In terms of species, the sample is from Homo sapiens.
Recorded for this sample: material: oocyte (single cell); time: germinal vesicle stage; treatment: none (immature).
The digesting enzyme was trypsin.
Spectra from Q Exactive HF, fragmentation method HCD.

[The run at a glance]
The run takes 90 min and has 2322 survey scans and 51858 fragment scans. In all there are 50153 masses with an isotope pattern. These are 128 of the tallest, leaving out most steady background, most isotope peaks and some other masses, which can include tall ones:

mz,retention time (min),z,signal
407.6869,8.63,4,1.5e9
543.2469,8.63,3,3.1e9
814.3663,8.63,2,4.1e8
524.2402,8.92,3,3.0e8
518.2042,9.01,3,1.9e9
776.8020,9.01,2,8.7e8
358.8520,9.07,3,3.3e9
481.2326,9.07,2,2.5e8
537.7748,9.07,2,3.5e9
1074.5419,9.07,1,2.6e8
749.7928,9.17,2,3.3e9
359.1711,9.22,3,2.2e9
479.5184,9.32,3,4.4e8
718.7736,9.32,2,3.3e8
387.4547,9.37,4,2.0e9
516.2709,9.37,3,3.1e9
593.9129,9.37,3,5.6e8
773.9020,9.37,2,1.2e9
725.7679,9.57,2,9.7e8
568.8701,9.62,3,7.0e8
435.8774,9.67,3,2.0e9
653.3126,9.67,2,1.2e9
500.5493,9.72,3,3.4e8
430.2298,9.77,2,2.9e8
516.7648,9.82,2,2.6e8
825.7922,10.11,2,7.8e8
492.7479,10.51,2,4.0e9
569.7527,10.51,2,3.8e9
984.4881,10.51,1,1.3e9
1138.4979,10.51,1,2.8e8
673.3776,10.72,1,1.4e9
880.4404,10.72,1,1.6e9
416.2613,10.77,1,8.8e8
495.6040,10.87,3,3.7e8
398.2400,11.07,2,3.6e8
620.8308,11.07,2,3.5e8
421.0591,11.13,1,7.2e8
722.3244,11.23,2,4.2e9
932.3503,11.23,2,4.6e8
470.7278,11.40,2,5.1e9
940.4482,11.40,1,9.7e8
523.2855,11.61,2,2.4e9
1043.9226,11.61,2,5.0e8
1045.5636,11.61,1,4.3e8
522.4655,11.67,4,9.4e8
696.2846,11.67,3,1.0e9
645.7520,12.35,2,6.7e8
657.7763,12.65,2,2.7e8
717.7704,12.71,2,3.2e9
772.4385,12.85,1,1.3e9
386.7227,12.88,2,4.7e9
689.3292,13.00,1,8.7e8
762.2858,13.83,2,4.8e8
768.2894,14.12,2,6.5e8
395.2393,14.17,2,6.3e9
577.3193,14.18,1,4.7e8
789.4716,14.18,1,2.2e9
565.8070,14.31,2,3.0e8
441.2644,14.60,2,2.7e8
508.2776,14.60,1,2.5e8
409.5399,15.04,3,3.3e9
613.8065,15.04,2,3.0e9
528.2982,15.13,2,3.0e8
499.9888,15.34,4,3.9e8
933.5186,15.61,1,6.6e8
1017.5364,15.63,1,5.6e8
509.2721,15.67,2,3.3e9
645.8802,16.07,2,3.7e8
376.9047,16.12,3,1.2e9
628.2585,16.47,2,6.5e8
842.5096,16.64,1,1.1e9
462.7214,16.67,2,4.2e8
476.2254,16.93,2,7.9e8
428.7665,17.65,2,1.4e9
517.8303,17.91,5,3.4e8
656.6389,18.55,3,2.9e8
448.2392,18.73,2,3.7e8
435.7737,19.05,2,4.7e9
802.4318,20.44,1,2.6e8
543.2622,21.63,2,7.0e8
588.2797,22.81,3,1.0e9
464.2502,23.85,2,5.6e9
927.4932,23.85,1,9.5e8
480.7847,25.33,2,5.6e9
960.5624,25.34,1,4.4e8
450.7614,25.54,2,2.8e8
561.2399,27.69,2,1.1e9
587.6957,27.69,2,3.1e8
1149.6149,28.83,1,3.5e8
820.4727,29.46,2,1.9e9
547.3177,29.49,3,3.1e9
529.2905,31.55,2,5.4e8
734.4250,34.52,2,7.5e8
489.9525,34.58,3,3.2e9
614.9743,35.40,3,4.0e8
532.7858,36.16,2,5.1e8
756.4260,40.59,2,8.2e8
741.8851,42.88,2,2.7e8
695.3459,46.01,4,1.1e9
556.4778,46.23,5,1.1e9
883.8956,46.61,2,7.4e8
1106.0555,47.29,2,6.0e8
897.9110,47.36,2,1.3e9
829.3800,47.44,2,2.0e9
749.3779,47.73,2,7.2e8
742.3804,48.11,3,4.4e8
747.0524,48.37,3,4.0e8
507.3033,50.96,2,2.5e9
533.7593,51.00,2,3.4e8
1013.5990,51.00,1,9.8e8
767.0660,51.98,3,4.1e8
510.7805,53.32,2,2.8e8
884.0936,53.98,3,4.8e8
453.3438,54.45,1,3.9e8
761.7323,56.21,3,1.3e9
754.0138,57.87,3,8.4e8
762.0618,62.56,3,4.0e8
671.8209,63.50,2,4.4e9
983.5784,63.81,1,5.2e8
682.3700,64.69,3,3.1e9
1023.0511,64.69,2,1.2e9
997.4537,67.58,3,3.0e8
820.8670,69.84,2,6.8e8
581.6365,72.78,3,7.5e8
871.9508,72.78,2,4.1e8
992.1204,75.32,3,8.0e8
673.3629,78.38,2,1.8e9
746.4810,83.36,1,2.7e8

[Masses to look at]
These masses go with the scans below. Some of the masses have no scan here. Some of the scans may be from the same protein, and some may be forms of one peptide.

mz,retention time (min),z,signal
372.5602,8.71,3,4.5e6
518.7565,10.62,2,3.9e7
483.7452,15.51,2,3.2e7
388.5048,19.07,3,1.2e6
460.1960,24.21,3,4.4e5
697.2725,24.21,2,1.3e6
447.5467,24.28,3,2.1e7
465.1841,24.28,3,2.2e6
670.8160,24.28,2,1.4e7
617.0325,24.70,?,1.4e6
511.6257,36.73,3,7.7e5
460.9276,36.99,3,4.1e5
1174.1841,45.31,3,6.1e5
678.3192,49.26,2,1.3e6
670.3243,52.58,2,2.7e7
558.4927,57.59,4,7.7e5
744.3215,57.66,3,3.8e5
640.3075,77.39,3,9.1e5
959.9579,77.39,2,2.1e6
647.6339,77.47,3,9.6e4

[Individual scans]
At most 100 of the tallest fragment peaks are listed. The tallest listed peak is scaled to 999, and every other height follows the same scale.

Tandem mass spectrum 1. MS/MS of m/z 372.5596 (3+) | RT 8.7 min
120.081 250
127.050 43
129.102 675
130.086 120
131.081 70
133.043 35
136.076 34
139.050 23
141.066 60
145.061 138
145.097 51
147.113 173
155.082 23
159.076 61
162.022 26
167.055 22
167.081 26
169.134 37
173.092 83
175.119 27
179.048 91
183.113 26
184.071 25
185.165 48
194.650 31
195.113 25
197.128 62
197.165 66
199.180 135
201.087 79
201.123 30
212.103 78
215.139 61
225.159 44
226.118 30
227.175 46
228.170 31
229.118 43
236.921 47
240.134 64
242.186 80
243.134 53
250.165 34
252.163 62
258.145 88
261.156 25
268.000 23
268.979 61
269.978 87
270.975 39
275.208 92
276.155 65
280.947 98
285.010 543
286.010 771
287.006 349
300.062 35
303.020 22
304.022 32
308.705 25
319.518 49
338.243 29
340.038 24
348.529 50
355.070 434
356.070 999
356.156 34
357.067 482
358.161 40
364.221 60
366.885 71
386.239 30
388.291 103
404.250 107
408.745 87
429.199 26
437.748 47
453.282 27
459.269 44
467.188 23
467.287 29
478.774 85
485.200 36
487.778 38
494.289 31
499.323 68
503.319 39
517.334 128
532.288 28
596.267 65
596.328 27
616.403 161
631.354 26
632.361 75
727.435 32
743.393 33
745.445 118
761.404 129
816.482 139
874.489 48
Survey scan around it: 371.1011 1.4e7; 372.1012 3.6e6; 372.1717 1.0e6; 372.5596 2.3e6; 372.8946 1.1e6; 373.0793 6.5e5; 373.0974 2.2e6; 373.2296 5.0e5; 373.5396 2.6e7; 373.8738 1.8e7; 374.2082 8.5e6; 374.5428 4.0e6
Proposed sequence: KLLEEVKEK
Assignment confidence: high
Protein: NACHT, LRR and PYD domains-containing protein 7 (NLRP7, Q8WX94)
Explained peaks: 147.113 = y1 | 276.155 = y2 | 404.250 = y3 | 503.319 = y4 | 252.163 = y4 2+ | 632.361 = y5 | 761.404 = y6 | 874.489 = y7 | 437.748 = y7 2+ | 494.289 = y8 2+ | 242.186 = b2 | 129.102 = y1-H2O | 130.086 = y1-NH3 | 258.145 = y2-H2O | 386.239 = y3-H2O | 743.393 = y6-H2O | 225.159 = b2-NH3 | 338.243 = b3-NH3 | 169.134 = b3-H2O 2+ | 467.287 = b4-NH3 | 596.328 = b5-NH3 | 366.885 = prec-NH3 3+

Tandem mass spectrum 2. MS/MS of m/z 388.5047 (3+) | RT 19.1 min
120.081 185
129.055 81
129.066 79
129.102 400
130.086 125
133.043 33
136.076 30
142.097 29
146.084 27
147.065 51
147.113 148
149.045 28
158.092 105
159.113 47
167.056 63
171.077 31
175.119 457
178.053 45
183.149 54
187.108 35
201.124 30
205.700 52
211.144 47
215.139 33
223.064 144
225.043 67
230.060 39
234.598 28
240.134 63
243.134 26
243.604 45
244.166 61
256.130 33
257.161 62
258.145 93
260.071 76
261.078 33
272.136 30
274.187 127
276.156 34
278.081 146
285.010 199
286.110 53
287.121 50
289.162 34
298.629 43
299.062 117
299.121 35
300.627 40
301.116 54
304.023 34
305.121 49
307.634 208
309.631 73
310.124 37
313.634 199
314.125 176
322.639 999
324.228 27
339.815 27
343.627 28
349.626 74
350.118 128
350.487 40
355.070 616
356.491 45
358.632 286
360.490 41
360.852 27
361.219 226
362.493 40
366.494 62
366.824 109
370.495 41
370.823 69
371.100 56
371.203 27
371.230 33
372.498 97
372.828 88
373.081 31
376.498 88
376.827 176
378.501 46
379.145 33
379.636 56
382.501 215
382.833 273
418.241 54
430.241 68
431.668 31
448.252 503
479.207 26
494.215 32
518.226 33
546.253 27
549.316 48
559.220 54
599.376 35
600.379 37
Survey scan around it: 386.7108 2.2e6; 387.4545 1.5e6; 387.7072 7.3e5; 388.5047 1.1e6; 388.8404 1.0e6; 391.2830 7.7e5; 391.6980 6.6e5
Proposed sequence: QSFLSDSSVR with a calcium ion in place of two protons (+37.947 Da); the site is not settled
Assignment confidence: high
Protein: NACHT, LRR and PYD domains-containing protein 7 (NLRP7, Q8WX94)
Explained peaks: 175.119 = y1 | 274.187 = y2 | 361.219 = y3 | 448.252 = y4 | 301.116 = y5 2+ | 518.226 = y9 2+ | 158.092 = y1-NH3 | 257.161 = y2-NH3 | 430.241 = y4-H2O | 546.253 = b5-NH3 | 382.501 = prec-H2O 3+ | 382.833 = prec-NH3 3+ | 120.081 = Imm-F

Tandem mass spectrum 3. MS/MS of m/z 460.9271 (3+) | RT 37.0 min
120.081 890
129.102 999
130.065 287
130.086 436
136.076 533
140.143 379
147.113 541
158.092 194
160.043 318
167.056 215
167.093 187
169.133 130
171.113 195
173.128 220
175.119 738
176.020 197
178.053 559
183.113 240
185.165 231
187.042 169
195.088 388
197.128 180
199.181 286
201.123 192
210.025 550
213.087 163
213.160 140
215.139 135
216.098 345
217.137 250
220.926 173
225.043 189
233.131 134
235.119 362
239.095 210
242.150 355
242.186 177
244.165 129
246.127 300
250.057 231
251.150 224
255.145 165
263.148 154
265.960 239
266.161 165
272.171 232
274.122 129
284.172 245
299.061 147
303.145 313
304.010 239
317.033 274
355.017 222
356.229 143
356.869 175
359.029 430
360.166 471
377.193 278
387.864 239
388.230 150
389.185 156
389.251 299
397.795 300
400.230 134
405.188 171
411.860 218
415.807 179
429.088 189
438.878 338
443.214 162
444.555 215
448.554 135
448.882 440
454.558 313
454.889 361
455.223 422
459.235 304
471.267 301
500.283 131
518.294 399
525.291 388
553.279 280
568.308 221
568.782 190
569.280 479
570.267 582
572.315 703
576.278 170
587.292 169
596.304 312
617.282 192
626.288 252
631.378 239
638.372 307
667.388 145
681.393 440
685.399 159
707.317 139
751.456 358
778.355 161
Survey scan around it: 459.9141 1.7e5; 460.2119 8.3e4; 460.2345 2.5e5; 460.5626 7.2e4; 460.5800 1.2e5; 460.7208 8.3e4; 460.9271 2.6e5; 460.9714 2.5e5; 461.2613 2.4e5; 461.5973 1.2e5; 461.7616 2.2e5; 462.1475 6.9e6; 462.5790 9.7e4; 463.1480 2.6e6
Proposed sequence: LKNPDLIQVGHF
Assignment confidence: high
Protein: NACHT, LRR and PYD domains-containing protein 7 (NLRP7, Q8WX94)
Explained peaks: 303.145 = y2 | 360.166 = y3 | 459.235 = y4 | 587.292 = y5 | 242.186 = b2 | 356.229 = b3 | 568.308 = b5 | 681.393 = b6 | 570.267 = y5-NH3 | 120.081 = Imm-F

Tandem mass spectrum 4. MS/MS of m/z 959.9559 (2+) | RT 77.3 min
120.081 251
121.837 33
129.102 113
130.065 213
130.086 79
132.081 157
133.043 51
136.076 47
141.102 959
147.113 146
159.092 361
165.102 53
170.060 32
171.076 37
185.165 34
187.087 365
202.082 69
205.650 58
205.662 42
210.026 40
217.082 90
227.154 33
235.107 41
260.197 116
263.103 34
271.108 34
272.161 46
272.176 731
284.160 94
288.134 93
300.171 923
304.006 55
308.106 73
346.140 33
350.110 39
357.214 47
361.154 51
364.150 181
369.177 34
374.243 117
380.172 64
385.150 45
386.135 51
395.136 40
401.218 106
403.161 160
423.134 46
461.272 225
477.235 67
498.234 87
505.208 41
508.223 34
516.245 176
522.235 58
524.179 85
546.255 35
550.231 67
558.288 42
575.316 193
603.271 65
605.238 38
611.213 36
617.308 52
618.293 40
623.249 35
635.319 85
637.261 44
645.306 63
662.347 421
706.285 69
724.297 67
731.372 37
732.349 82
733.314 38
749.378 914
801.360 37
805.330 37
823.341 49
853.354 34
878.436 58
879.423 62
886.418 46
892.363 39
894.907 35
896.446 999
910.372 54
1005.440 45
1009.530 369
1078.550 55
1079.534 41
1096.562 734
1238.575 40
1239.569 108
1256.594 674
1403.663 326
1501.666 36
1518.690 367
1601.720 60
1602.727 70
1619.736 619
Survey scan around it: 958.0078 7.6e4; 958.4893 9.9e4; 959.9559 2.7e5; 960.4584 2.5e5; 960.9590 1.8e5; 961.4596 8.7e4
Proposed sequence: LWTDFC[+57.0215]SLFSSNSNLK
Assignment confidence: very high
Protein: NACHT, LRR and PYD domains-containing protein 7 (NLRP7, Q8WX94)
Explained peaks: 147.113 = y1 | 260.197 = y2 | 374.243 = y3 | 461.272 = y4 | 575.316 = y5 | 662.347 = y6 | 749.378 = y7 | 896.446 = y8 | 1009.530 = y9 | 1096.562 = y10 | 1256.594 = y11 | 1403.663 = y12 | 1518.690 = y13 | 1619.736 = y14 | 300.171 = b2 | 401.218 = b3 | 516.245 = b4 | 823.341 = b6 | 910.372 = b7 | 129.102 = y1-H2O | 130.086 = y1-NH3 | 357.214 = y3-NH3 | 558.288 = y5-NH3 | 731.372 = y7-H2O | 732.349 = y7-NH3 | 878.436 = y8-H2O | 879.423 = y8-NH3 | 1078.550 = y10-H2O | 1079.534 = y10-NH3 | 1238.575 = y11-H2O | 1501.666 = y13-NH3 | 1601.720 = y14-H2O | 801.360 = y14-H2O 2+ | 498.234 = b4-H2O | 645.306 = b5-H2O | 805.330 = b6-H2O | 892.363 = b7-H2O | 272.176 = a2 | 202.082 = int. SN | 217.082 = int. TD | 235.107 = int. FS | 263.103 = int. DF | 288.134 = int. WT | 308.106 = int. FC[+57.0215] | 346.140 = int. TDF-H2O | 361.154 = int. C[+57.0215]SL | 364.150 = int. TDF | 385.150 = int. WTD-H2O | 395.136 = int. FC[+57.0215]S | 403.161 = int. WTD | 423.134 = int. DFC[+57.0215] | 508.223 = int. FC[+57.0215]SL | 524.179 = int. TDFC[+57.0215] | 550.231 = int. WTDF | 120.081 = Imm-F | 133.043 = Imm-C(cam) | 159.092 = Imm-W | 1602.727 = y14-H2O iso1

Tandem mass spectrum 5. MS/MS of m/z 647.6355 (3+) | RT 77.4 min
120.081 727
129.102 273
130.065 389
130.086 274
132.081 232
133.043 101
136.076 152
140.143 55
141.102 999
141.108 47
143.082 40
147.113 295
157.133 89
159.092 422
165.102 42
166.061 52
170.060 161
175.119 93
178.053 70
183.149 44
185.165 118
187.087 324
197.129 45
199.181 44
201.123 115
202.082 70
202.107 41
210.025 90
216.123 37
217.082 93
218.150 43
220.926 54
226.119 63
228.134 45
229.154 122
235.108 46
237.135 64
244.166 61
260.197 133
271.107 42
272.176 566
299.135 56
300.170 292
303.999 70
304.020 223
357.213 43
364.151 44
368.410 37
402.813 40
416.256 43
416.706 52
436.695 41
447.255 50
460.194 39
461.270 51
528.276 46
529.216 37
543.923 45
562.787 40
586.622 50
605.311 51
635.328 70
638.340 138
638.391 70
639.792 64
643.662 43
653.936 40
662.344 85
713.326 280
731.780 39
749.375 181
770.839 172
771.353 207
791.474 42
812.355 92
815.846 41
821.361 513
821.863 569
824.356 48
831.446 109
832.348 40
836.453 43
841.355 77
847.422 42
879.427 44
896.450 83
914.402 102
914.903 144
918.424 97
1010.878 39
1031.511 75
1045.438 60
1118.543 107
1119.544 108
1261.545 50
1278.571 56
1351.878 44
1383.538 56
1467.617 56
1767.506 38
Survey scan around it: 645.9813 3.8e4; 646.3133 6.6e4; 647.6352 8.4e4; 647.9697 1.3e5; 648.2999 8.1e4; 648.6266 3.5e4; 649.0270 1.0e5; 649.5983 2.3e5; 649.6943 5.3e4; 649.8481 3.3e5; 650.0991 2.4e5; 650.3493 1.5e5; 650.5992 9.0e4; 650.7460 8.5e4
Proposed sequence: unassigned

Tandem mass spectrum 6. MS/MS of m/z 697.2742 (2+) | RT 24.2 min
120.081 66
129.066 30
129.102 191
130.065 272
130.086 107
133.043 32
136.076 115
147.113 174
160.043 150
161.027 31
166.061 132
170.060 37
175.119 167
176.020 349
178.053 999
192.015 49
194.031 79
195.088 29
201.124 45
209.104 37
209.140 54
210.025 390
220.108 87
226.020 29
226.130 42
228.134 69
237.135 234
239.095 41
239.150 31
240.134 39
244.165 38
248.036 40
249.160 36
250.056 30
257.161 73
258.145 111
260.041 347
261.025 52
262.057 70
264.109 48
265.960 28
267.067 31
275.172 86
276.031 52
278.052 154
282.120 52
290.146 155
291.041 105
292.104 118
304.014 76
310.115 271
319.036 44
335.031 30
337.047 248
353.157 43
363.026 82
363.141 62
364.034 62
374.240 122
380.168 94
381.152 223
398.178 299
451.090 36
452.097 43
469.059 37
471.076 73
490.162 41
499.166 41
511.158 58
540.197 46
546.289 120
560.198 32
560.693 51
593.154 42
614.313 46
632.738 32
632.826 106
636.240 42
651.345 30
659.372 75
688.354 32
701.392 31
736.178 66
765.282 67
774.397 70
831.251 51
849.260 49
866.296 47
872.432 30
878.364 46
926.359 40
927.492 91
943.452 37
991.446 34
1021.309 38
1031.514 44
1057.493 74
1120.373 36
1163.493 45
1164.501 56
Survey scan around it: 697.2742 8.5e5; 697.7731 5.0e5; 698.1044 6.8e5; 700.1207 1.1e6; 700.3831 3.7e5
Proposed sequence: DGHAWDIGDVQK with an iron(III) ion in place of three protons (+52.911 Da); the site is not settled
Assignment confidence: high
Protein: NACHT, LRR and PYD domains-containing protein 7 (NLRP7, Q8WX94)
Explained peaks: 147.113 = y1 | 275.172 = y2 | 374.240 = y3 | 546.289 = y5 | 659.372 = y6 | 310.115 = b3 | 381.152 = b4 | 129.102 = y1-H2O | 130.086 = y1-NH3 | 257.161 = y2-H2O | 258.145 = y2-NH3 | 292.104 = b3-H2O | 363.141 = b4-H2O | 282.120 = a3 | 353.157 = a4

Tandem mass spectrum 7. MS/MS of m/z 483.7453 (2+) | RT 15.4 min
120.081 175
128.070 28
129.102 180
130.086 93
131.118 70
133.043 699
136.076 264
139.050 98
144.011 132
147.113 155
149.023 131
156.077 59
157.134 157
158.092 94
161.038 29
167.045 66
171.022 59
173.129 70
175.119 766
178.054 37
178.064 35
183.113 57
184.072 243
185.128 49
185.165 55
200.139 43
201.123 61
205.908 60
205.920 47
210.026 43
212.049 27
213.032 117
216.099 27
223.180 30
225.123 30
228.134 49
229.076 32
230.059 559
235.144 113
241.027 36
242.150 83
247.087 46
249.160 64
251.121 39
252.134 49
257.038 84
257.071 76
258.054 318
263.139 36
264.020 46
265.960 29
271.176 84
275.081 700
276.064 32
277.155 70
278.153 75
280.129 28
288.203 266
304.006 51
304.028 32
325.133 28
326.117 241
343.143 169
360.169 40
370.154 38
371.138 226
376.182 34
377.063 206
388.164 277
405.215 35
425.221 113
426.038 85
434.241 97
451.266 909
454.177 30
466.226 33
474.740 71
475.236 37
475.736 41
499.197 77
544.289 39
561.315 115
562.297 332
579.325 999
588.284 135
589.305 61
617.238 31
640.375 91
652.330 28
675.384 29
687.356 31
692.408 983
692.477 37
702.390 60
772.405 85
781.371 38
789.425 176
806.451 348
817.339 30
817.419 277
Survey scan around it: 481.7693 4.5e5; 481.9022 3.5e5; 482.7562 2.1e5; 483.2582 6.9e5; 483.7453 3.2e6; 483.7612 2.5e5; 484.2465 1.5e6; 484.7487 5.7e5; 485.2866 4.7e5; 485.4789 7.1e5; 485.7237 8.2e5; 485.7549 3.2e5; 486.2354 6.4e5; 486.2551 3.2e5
Proposed sequence: C[+57.0215]NLQYLR
Assignment confidence: very high
Protein: NACHT, LRR and PYD domains-containing protein 7 (NLRP7, Q8WX94)
Explained peaks: 175.119 = y1 | 288.203 = y2 | 451.266 = y3 | 579.325 = y4 | 692.408 = y5 | 806.451 = y6 | 275.081 = b2 | 388.164 = b3 | 158.092 = y1-NH3 | 271.176 = y2-NH3 | 434.241 = y3-NH3 | 561.315 = y4-H2O | 562.297 = y4-NH3 | 675.384 = y5-NH3 | 789.425 = y6-NH3 | 257.071 = b2-H2O | 258.054 = b2-NH3 | 370.154 = b3-H2O | 371.138 = b3-NH3 | 499.197 = b4-NH3 | 133.043 = a1 | 247.087 = a2 | 360.169 = a3 | 474.740 = prec-H2O 2+ | 475.236 = prec-NH3 2+ | 200.139 = int. NL-CO | 228.134 = int. NL | 242.150 = int. LQ | 249.160 = int. YL-CO | 277.155 = int. YL | 405.215 = int. LQY | 136.076 = Imm-Y | 475.736 = prec-NH3 2+ iso1

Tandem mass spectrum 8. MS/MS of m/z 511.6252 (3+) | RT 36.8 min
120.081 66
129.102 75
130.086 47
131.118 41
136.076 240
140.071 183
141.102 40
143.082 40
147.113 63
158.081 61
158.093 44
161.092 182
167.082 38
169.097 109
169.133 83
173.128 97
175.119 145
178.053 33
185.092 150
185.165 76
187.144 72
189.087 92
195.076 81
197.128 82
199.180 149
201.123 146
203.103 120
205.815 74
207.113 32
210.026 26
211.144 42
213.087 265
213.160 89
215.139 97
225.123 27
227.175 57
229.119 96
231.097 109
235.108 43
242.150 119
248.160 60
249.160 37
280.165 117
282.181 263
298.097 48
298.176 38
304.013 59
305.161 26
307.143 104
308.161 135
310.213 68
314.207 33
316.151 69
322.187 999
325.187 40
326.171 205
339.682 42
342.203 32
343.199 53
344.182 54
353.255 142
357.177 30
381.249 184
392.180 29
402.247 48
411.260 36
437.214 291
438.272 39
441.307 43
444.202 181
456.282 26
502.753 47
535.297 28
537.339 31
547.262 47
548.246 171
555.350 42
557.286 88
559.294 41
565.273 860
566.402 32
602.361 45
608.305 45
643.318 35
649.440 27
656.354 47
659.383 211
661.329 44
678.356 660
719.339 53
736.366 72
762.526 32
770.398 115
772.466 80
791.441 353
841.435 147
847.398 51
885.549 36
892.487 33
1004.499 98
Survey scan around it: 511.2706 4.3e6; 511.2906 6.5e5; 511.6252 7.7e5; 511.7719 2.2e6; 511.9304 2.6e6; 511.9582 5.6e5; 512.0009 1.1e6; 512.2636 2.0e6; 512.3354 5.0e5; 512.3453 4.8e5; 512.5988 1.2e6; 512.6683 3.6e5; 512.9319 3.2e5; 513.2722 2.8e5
Proposed sequence: LQTLVLQQC[+57.0215]SITK picked at isotope +1
Assignment confidence: high
Protein: NACHT, LRR and PYD domains-containing protein 7 (NLRP7, Q8WX94)
Explained peaks: 147.113 = y1 | 248.160 = y2 | 608.305 = y5 | 736.366 = y6 | 242.150 = b2 | 343.199 = b3 | 456.282 = b4 | 555.350 = b5 | 129.102 = y1-H2O | 130.086 = y1-NH3 | 719.339 = y6-NH3 | 847.398 = y7-NH3 | 225.123 = b2-NH3 | 325.187 = b3-H2O | 326.171 = b3-NH3 | 438.272 = b4-H2O | 537.339 = b5-H2O

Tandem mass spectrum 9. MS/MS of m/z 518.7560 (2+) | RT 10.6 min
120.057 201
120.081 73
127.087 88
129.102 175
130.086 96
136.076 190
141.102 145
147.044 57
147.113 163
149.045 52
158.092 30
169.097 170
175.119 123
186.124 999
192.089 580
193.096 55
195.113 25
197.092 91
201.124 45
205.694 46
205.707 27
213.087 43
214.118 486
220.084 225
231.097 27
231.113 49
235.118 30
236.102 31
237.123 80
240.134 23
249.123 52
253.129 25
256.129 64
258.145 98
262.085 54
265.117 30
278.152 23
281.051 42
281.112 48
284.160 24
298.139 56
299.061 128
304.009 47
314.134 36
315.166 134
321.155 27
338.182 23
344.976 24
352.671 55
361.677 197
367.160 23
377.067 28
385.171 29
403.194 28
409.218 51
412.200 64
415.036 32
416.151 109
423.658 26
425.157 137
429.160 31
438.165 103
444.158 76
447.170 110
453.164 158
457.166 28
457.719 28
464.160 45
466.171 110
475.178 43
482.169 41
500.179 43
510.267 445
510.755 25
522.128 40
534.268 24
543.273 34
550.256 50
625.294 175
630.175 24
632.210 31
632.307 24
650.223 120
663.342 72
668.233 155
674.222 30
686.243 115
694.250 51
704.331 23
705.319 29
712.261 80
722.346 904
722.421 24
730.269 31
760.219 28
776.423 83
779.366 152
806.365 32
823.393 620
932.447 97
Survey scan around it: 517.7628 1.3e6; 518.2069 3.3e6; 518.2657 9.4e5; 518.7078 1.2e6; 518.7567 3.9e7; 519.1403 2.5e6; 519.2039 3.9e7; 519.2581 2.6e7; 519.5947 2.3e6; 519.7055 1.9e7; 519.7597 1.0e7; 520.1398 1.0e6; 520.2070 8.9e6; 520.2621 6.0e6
Proposed sequence: NVTPDTAYR
Assignment confidence: very high
Protein: NACHT, LRR and PYD domains-containing protein 7 (NLRP7, Q8WX94)
Explained peaks: 175.119 = y1 | 338.182 = y2 | 409.218 = y3 | 510.267 = y4 | 625.294 = y5 | 722.346 = y6 | 361.677 = y6 2+ | 823.393 = y7 | 412.200 = y7 2+ | 214.118 = b2 | 315.166 = b3 | 158.092 = y1-NH3 | 321.155 = y2-NH3 | 704.331 = y6-H2O | 705.319 = y6-NH3 | 352.671 = y6-H2O 2+ | 806.365 = y7-NH3 | 403.194 = y7-H2O 2+ | 197.092 = b2-NH3 | 298.139 = b3-NH3 | 186.124 = a2 | 201.124 = int. VT | 213.087 = int. PD | 314.134 = int. TPD | 385.171 = int. PDTA | 136.076 = Imm-Y

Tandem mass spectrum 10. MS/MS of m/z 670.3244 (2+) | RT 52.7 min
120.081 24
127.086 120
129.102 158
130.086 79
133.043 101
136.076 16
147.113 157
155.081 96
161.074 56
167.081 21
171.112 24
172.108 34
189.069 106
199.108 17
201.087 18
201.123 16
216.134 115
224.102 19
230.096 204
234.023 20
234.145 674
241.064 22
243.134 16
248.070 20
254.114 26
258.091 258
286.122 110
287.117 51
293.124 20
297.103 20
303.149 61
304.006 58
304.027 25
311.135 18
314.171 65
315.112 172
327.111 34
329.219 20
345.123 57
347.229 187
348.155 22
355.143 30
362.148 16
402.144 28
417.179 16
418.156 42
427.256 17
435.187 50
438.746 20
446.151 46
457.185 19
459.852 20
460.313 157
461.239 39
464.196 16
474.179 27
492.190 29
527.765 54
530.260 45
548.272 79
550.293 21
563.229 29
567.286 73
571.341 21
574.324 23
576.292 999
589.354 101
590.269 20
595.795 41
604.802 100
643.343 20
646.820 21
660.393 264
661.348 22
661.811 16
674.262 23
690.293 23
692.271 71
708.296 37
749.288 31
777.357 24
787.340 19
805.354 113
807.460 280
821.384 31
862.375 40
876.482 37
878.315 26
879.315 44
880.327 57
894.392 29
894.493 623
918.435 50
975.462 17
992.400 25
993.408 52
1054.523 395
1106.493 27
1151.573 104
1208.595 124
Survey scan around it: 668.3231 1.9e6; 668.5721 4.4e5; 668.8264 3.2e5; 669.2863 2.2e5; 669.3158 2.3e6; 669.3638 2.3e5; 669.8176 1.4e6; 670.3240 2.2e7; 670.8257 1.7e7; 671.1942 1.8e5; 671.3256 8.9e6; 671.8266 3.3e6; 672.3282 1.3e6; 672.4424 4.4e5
Proposed sequence: MGPC[+57.0215]SFAELISK
Assignment confidence: very high
Protein: NACHT, LRR and PYD domains-containing protein 7 (NLRP7, Q8WX94)
Explained peaks: 147.113 = y1 | 234.145 = y2 | 347.229 = y3 | 460.313 = y4 | 589.354 = y5 | 660.393 = y6 | 807.460 = y7 | 894.493 = y8 | 1054.523 = y9 | 527.765 = y9 2+ | 1151.573 = y10 | 576.292 = y10 2+ | 1208.595 = y11 | 604.802 = y11 2+ | 189.069 = b2 | 286.122 = b3 | 446.151 = b4 | 880.327 = b8 | 993.408 = b9 | 1106.493 = b10 | 129.102 = y1-H2O | 130.086 = y1-NH3 | 216.134 = y2-H2O | 329.219 = y3-H2O | 571.341 = y5-H2O | 876.482 = y8-H2O | 438.746 = y8-H2O 2+ | 567.286 = y10-H2O 2+ | 595.795 = y11-H2O 2+ | 161.074 = a2 | 418.156 = a4 | 661.811 = prec-NH3 2+ | 127.086 = int. GP-CO | 155.081 = int. GP | 201.087 = int. AE | 201.123 = int. IS | 230.096 = int. PC[+57.0215]-CO | 243.134 = int. EL | 248.070 = int. C[+57.0215]S | 258.091 = int. PC[+57.0215] | 314.171 = int. AEL | 315.112 = int. GPC[+57.0215] | 327.111 = int. PC[+57.0215]S-H2O | 345.123 = int. PC[+57.0215]S | 348.155 = int. FAE | 402.144 = int. GPC[+57.0215]S | 427.256 = int. AELI | 435.187 = int. SFAE | 461.239 = int. FAEL | 492.190 = int. PC[+57.0215]SF | 563.229 = int. PC[+57.0215]SFA | 692.271 = int. PC[+57.0215]SFAE | 120.081 = Imm-F | 133.043 = Imm-C(cam)

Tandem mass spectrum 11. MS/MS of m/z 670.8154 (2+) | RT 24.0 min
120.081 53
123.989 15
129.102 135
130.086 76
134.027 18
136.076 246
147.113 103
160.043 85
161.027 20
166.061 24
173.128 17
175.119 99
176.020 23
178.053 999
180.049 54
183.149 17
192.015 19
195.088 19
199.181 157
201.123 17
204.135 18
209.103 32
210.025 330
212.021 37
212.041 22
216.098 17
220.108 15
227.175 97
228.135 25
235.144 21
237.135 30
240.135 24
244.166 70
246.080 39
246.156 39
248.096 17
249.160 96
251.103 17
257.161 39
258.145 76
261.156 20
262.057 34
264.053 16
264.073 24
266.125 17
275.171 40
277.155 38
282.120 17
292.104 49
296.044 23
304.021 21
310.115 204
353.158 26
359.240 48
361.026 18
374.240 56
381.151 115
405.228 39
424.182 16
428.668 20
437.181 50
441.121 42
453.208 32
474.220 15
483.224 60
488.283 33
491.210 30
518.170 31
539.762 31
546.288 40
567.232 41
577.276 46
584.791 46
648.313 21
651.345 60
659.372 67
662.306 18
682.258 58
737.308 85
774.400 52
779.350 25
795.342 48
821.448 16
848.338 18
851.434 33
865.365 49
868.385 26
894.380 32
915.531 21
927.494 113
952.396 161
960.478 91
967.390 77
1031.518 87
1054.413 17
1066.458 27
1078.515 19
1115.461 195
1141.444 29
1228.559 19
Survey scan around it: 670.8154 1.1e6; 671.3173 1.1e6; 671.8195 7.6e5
Compared with scan 6, this peptide measures about 52.92 Da lighter. The peaks in common include scan 6's b3, b4, y1, y2, y3, y5 and y6.
Proposed sequence: DGHAWDIGDVQK
Assignment confidence: very high
Protein: NACHT, LRR and PYD domains-containing protein 7 (NLRP7, Q8WX94)
Explained peaks: 147.113 = y1 | 275.171 = y2 | 374.240 = y3 | 546.288 = y5 | 659.372 = y6 | 774.400 = y7 | 960.478 = y8 | 1031.518 = y9 | 584.791 = y10 2+ | 310.115 = b3 | 381.151 = b4 | 567.232 = b5 | 682.258 = b6 | 795.342 = b7 | 967.390 = b9 | 1066.458 = b10 | 129.102 = y1-H2O | 130.086 = y1-NH3 | 257.161 = y2-H2O | 258.145 = y2-NH3 | 292.104 = b3-H2O | 282.120 = a3 | 353.158 = a4 | 662.306 = prec-NH3 2+ | 266.125 = int. GHA

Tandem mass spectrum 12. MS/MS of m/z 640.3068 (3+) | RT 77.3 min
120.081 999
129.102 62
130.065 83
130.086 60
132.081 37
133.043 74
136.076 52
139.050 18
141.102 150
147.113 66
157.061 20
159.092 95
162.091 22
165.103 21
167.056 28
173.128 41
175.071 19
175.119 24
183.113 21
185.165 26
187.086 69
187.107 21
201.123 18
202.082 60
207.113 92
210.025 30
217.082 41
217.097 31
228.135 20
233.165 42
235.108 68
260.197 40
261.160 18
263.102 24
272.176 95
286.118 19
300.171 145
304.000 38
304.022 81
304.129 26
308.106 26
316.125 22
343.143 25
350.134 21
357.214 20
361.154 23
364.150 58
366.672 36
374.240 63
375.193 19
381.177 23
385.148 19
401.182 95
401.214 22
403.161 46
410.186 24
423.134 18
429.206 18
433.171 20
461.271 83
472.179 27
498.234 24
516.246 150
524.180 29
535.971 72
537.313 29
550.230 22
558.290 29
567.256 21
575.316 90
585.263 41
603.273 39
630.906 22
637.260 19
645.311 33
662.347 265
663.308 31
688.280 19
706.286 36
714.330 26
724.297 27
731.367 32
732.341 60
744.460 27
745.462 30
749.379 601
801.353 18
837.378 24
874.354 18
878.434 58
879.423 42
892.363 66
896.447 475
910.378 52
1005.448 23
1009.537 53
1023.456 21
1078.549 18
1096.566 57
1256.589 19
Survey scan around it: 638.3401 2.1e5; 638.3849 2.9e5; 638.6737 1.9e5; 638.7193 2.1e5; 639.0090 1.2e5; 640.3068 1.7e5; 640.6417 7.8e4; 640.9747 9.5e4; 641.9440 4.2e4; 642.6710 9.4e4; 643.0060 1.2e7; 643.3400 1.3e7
The same neutral mass as scan 4, in a different charge state and at about the same time. Recurring here: that scan's y4, y5, y6, y7, y8, y9, y10 and y11.
Proposed sequence: LWTDFC[+57.0215]SLFSSNSNLK
Assignment confidence: very high
Protein: NACHT, LRR and PYD domains-containing protein 7 (NLRP7, Q8WX94)
Explained peaks: 147.113 = y1 | 260.197 = y2 | 374.240 = y3 | 461.271 = y4 | 575.316 = y5 | 662.347 = y6 | 749.379 = y7 | 375.193 = y7 2+ | 896.447 = y8 | 1009.537 = y9 | 1096.566 = y10 | 1256.589 = y11 | 300.171 = b2 | 401.214 = b3 | 516.246 = b4 | 663.308 = b5 | 910.378 = b7 | 1023.456 = b8 | 129.102 = y1-H2O | 130.086 = y1-NH3 | 357.214 = y3-NH3 | 558.290 = y5-NH3 | 731.367 = y7-H2O | 878.434 = y8-H2O | 879.423 = y8-NH3 | 1078.549 = y10-H2O | 498.234 = b4-H2O | 892.363 = b7-H2O | 1005.448 = b8-H2O | 272.176 = a2 | 157.061 = int. SS-H2O | 173.128 = int. SL-CO | 175.071 = int. SS | 183.113 = int. SL-H2O | 201.123 = int. SL | 202.082 = int. SN | 207.113 = int. FS-CO | 217.082 = int. TD | 217.097 = int. FS-H2O | 228.135 = int. NL | 233.165 = int. LF-CO | 235.108 = int. FS | 261.160 = int. LF | 263.102 = int. DF | 308.106 = int. FC[+57.0215] | 316.125 = int. NSN | 343.143 = int. C[+57.0215]SL-H2O | 361.154 = int. C[+57.0215]SL | 364.150 = int. TDF | 385.148 = int. WTD-H2O | 403.161 = int. WTD | 423.134 = int. DFC[+57.0215] | 429.206 = int. NSNL | 524.180 = int. TDFC[+57.0215] | 550.230 = int. WTDF | 120.081 = Imm-F | 133.043 = Imm-C(cam) | 159.092 = Imm-W

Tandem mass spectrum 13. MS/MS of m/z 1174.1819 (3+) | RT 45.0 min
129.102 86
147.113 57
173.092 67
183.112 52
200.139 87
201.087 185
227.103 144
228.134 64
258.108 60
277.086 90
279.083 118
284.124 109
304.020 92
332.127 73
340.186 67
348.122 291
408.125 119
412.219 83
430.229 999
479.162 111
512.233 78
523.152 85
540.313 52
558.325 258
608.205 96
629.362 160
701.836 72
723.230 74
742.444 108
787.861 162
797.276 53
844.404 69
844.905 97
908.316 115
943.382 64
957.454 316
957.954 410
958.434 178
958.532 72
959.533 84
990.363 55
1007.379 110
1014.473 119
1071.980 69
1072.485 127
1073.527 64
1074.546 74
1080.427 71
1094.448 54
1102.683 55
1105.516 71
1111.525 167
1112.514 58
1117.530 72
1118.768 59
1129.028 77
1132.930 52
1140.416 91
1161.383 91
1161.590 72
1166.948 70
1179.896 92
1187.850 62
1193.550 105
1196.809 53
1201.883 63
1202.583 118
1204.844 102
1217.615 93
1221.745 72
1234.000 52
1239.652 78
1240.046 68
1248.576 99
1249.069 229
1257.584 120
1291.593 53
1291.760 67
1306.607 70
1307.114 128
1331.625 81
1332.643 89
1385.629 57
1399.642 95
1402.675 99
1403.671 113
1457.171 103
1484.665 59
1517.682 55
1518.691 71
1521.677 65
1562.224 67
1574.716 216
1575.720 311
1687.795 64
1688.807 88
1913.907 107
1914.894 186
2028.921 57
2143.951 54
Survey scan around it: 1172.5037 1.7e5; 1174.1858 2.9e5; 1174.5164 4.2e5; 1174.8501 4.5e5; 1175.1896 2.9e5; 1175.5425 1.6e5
Proposed sequence: AEM[+15.9949]MEDGQVQEIDN[+0.9840]PELGDAEEDSELAKPGEK
Assignment confidence: low
Other possibilities: AEMM[+15.9949]EDGQVQEIDN[+0.9840]PELGDAEEDSELAKPGEK (very low)
Same sequence; the site is what is uncertain.
Protein: NACHT, LRR and PYD domains-containing protein 7 (NLRP7, Q8WX94)
Explained peaks for the first candidate: 147.113 = y1 | 430.229 = y4 | 558.325 = y5 | 629.362 = y6 | 742.444 = y7 | 958.532 = y9 | 1202.583 = y11 | 1331.625 = y12 | 1402.675 = y13 | 701.836 = y13 2+ | 1517.682 = y14 | 1574.716 = y15 | 787.861 = y15 2+ | 1687.795 = y16 | 844.404 = y16 2+ | 1913.907 = y18 | 957.454 = y18 2+ | 2028.921 = y19 | 2143.951 = y20 | 1072.485 = y20 2+ | 1129.028 = y21 2+ | 1193.550 = y22 2+ | 1257.584 = y23 2+ | 1307.114 = y24 2+ | 1399.642 = y26 2+ | 1457.171 = y27 2+ | 1521.677 = y28 2+ | 201.087 = b2 | 348.122 = b3 | 479.162 = b4 | 608.205 = b5 | 723.230 = b6 | 908.316 = b8 | 1007.379 = b9 | 129.102 = y1-H2O | 412.219 = y4-H2O | 540.313 = y5-H2O | 1385.629 = y13-NH3 | 1248.576 = y23-H2O 2+ | 1249.069 = y23-NH3 2+ | 284.124 = b3-CH4SO | 943.382 = b9-CH4SO | 990.363 = b9-NH3 | 173.092 = a2 | 200.139 = int. AK | 227.103 = int. PE | 228.134 = int. QV | 258.108 = int. QE | 277.086 = int. EM[+15.9949] | 279.083 = int. M[+15.9949]M | 340.186 = int. PEL | 408.125 = int. EM[+15.9949]M | 512.233 = int. PELGD | 523.152 = int. M[+15.9949]MED | 844.905 = y16 2+ iso1 | 957.954 = y18 2+ iso1 | 959.533 = y9 iso1 | 1403.671 = y13 iso1 | 1518.691 = y14 iso1 | 1575.720 = y15 iso1 | 1688.807 = y16 iso1 | 1914.894 = y18 iso1

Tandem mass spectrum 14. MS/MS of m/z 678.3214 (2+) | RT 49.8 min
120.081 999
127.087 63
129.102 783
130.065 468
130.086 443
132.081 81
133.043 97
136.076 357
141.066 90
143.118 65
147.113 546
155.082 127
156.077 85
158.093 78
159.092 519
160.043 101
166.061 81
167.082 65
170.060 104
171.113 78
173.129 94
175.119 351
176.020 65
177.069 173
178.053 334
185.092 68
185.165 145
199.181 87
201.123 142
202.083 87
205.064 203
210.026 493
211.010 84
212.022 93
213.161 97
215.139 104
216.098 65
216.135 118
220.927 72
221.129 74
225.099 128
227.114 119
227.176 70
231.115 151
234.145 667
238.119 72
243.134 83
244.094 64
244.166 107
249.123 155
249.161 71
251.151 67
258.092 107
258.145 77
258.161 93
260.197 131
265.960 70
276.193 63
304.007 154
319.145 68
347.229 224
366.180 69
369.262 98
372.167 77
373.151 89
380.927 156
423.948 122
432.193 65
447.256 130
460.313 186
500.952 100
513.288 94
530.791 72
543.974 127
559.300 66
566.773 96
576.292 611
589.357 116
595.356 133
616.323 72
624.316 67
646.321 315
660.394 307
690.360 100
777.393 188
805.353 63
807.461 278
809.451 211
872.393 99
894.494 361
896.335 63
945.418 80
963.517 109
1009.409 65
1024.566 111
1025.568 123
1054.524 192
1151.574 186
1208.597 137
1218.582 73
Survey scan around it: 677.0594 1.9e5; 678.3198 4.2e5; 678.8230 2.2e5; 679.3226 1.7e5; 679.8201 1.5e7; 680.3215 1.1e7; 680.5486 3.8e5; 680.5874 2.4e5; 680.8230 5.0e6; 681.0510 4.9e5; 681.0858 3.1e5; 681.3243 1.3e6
Relative to scan 10, this peptide measures about 15.99 Da heavier. Recurring here: scan 10's y5, y6, y7, y8, y9, y10, y10 2+ and y11. Shifted by that mass: that scan's b2 to 205.064, b8 to 896.335, b9 to 1009.409.
Proposed sequence: M[+15.9949]GPC[+57.0215]SFAELISK
Assignment confidence: very high
Protein: NACHT, LRR and PYD domains-containing protein 7 (NLRP7, Q8WX94)
Explained peaks: 147.113 = y1 | 234.145 = y2 | 347.229 = y3 | 460.313 = y4 | 589.357 = y5 | 660.394 = y6 | 807.461 = y7 | 894.494 = y8 | 1054.524 = y9 | 1151.574 = y10 | 576.292 = y10 2+ | 1208.597 = y11 | 205.064 = b2 | 896.335 = b8 | 1009.409 = b9 | 129.102 = y1-H2O | 130.086 = y1-NH3 | 216.135 = y2-H2O | 141.066 = b2-CH4SO | 238.119 = b3-CH4SO | 945.418 = b9-CH4SO | 177.069 = a2 | 646.321 = prec-CH4SO 2+ | 120.081 = Imm-F | 133.043 = Imm-C(cam)

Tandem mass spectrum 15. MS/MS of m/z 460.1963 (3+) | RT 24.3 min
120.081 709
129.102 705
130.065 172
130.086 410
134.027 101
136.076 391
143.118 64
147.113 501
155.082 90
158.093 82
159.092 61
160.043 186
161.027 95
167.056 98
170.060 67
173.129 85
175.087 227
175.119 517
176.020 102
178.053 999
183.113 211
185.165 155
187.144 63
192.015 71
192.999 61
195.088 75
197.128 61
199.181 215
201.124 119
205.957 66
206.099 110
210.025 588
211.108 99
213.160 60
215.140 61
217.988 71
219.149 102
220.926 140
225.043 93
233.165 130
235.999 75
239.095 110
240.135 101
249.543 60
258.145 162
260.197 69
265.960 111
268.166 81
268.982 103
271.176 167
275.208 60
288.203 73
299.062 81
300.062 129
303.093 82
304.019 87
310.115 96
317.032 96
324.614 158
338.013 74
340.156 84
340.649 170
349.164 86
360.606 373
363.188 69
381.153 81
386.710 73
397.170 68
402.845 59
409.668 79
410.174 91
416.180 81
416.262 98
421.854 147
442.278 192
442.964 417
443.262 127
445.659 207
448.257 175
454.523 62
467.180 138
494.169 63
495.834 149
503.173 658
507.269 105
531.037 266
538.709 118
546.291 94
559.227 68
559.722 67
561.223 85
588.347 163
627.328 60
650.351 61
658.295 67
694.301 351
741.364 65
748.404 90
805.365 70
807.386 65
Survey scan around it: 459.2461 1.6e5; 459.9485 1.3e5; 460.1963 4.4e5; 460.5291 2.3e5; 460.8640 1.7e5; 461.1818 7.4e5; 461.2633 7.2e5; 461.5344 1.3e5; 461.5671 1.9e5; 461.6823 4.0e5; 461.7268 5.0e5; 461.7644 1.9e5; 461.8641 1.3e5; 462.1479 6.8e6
Against scan 11, this peptide measures about 37.95 Da heavier. Recurring here: that scan's b3, b4, y1 and y5.
Proposed sequence: DGHAWDIGDVQK + a calcium ion in place of two protons (+37.947 Da) (site open)
Assignment confidence: high
Protein: NACHT, LRR and PYD domains-containing protein 7 (NLRP7, Q8WX94)
Explained peaks: 147.113 = y1 | 546.291 = y5 | 402.845 = y10 3+ | 421.854 = y11 3+ | 310.115 = b3 | 381.153 = b4 | 360.606 = b6 2+ | 445.659 = b8 2+ | 503.173 = b9 2+ | 129.102 = y1-H2O | 130.086 = y1-NH3 | 258.145 = y2-NH3 | 494.169 = b9-H2O 2+ | 454.523 = prec-NH3 3+ | 159.092 = Imm-W

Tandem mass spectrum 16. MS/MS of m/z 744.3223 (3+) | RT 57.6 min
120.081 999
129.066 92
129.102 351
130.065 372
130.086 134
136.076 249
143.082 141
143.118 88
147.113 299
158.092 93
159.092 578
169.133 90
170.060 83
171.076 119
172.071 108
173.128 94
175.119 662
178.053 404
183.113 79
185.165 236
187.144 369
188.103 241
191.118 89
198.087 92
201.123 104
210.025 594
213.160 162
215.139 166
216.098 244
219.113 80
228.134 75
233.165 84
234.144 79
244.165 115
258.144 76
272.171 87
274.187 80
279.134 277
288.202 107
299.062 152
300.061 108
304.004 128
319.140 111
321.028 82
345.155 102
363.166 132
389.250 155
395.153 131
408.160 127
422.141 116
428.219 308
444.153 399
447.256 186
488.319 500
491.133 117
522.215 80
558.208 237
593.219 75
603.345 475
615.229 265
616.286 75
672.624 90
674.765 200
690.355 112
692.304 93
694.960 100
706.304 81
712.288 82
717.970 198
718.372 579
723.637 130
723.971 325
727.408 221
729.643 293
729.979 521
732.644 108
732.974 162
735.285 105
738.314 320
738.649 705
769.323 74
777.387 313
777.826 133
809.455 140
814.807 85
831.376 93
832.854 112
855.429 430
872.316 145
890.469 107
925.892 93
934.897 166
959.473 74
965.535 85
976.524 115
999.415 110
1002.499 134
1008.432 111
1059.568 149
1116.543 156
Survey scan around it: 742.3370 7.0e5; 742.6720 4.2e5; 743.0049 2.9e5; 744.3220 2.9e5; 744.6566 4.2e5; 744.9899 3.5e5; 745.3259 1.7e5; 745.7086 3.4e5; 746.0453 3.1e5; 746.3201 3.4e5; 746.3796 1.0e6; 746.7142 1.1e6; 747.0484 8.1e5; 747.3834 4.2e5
Proposed sequence: NTFWQGDIDNFHDDVTLR plus a calcium ion in place of two protons (+37.947 Da), site not determined
Assignment confidence: high
Protein: NACHT, LRR and PYD domains-containing protein 7 (NLRP7, Q8WX94)
Explained peaks: 175.119 = y1 | 288.202 = y2 | 389.250 = y3 | 488.319 = y4 | 603.345 = y5 | 718.372 = y6 | 855.429 = y7 | 428.219 = y7 2+ | 1002.499 = y8 | 1116.543 = y9 | 616.286 = y10 2+ | 777.826 = y13 2+ | 934.897 = y15 2+ | 1008.432 = y16 2+ | 672.624 = y16 3+ | 706.304 = y17 3+ | 216.098 = b2 | 363.166 = b3 | 814.807 = b13 2+ | 872.316 = b14 2+ | 158.092 = y1-NH3 | 832.854 = y14-H2O 2+ | 925.892 = y15-H2O 2+ | 999.415 = y16-H2O 2+ | 198.087 = b2-H2O | 345.155 = b3-H2O | 188.103 = a2 | 738.314 = prec-H2O 3+ | 738.649 = prec-NH3 3+ | 173.128 = int. VT-CO | 183.113 = int. VT-H2O | 187.144 = int. TL-CO | 201.123 = int. VT | 215.139 = int. TL | 120.081 = Imm-F | 159.092 = Imm-W

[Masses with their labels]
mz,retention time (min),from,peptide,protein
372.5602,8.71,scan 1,KLLEEVKEK,NLRP7
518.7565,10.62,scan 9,NVTPDTAYR,NLRP7
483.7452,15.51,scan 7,C[+57.0215]NLQYLR,NLRP7
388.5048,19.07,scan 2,QSFLSDSSVR + a calcium ion in place of two protons (+37.947 Da) (site open),NLRP7
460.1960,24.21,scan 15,DGHAWDIGDVQK with a calcium ion in place of two protons (+37.947 Da) (unlocalised),NLRP7
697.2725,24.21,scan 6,"DGHAWDIGDVQK and an iron(III) ion in place of three protons (+52.911 Da), position not fixed by the fragments",NLRP7
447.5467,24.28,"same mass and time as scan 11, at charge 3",DGHAWDIGDVQK,NLRP7
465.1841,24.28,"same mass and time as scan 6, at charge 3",DGHAWDIGDVQK with an iron(III) ion in place of three protons (+52.911 Da); the site is not settled,NLRP7
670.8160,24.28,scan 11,DGHAWDIGDVQK,NLRP7
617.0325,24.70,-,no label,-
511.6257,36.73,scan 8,LQTLVLQQC[+57.0215]SITK picked at isotope +1,NLRP7
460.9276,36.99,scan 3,LKNPDLIQVGHF,NLRP7
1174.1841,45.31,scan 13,AEM[+15.9949]MEDGQVQEIDN[+0.9840]PELGDAEEDSELAKPGEK (site uncertain),NLRP7
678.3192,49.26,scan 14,M[+15.9949]GPC[+57.0215]SFAELISK,NLRP7
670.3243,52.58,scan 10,MGPC[+57.0215]SFAELISK,NLRP7
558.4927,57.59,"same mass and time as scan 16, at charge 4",NTFWQGDIDNFHDDVTLR with a calcium ion in place of two protons (+37.947 Da) (unlocalised),NLRP7
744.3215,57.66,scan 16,NTFWQGDIDNFHDDVTLR with a calcium ion in place of two protons (+37.947 Da) (unlocalised),NLRP7
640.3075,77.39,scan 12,LWTDFC[+57.0215]SLFSSNSNLK,NLRP7
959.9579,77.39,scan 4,LWTDFC[+57.0215]SLFSSNSNLK,NLRP7
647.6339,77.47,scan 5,no label,-

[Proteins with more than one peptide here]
- Scans 1, 2, 3, 4, 6, 7, 8, 9, 10, 11, 12, 13, 14, 15 and 16: 11 peptides of NACHT, LRR and PYD domains-containing protein 7 (NLRP7, Q8WX94). These scans cover residues 89-120, 136-153, 218-229, 491-502, 510-521, 663-678, 684-693, 713-721, 761-767, 877-889 and 949-957 of its 980 residues.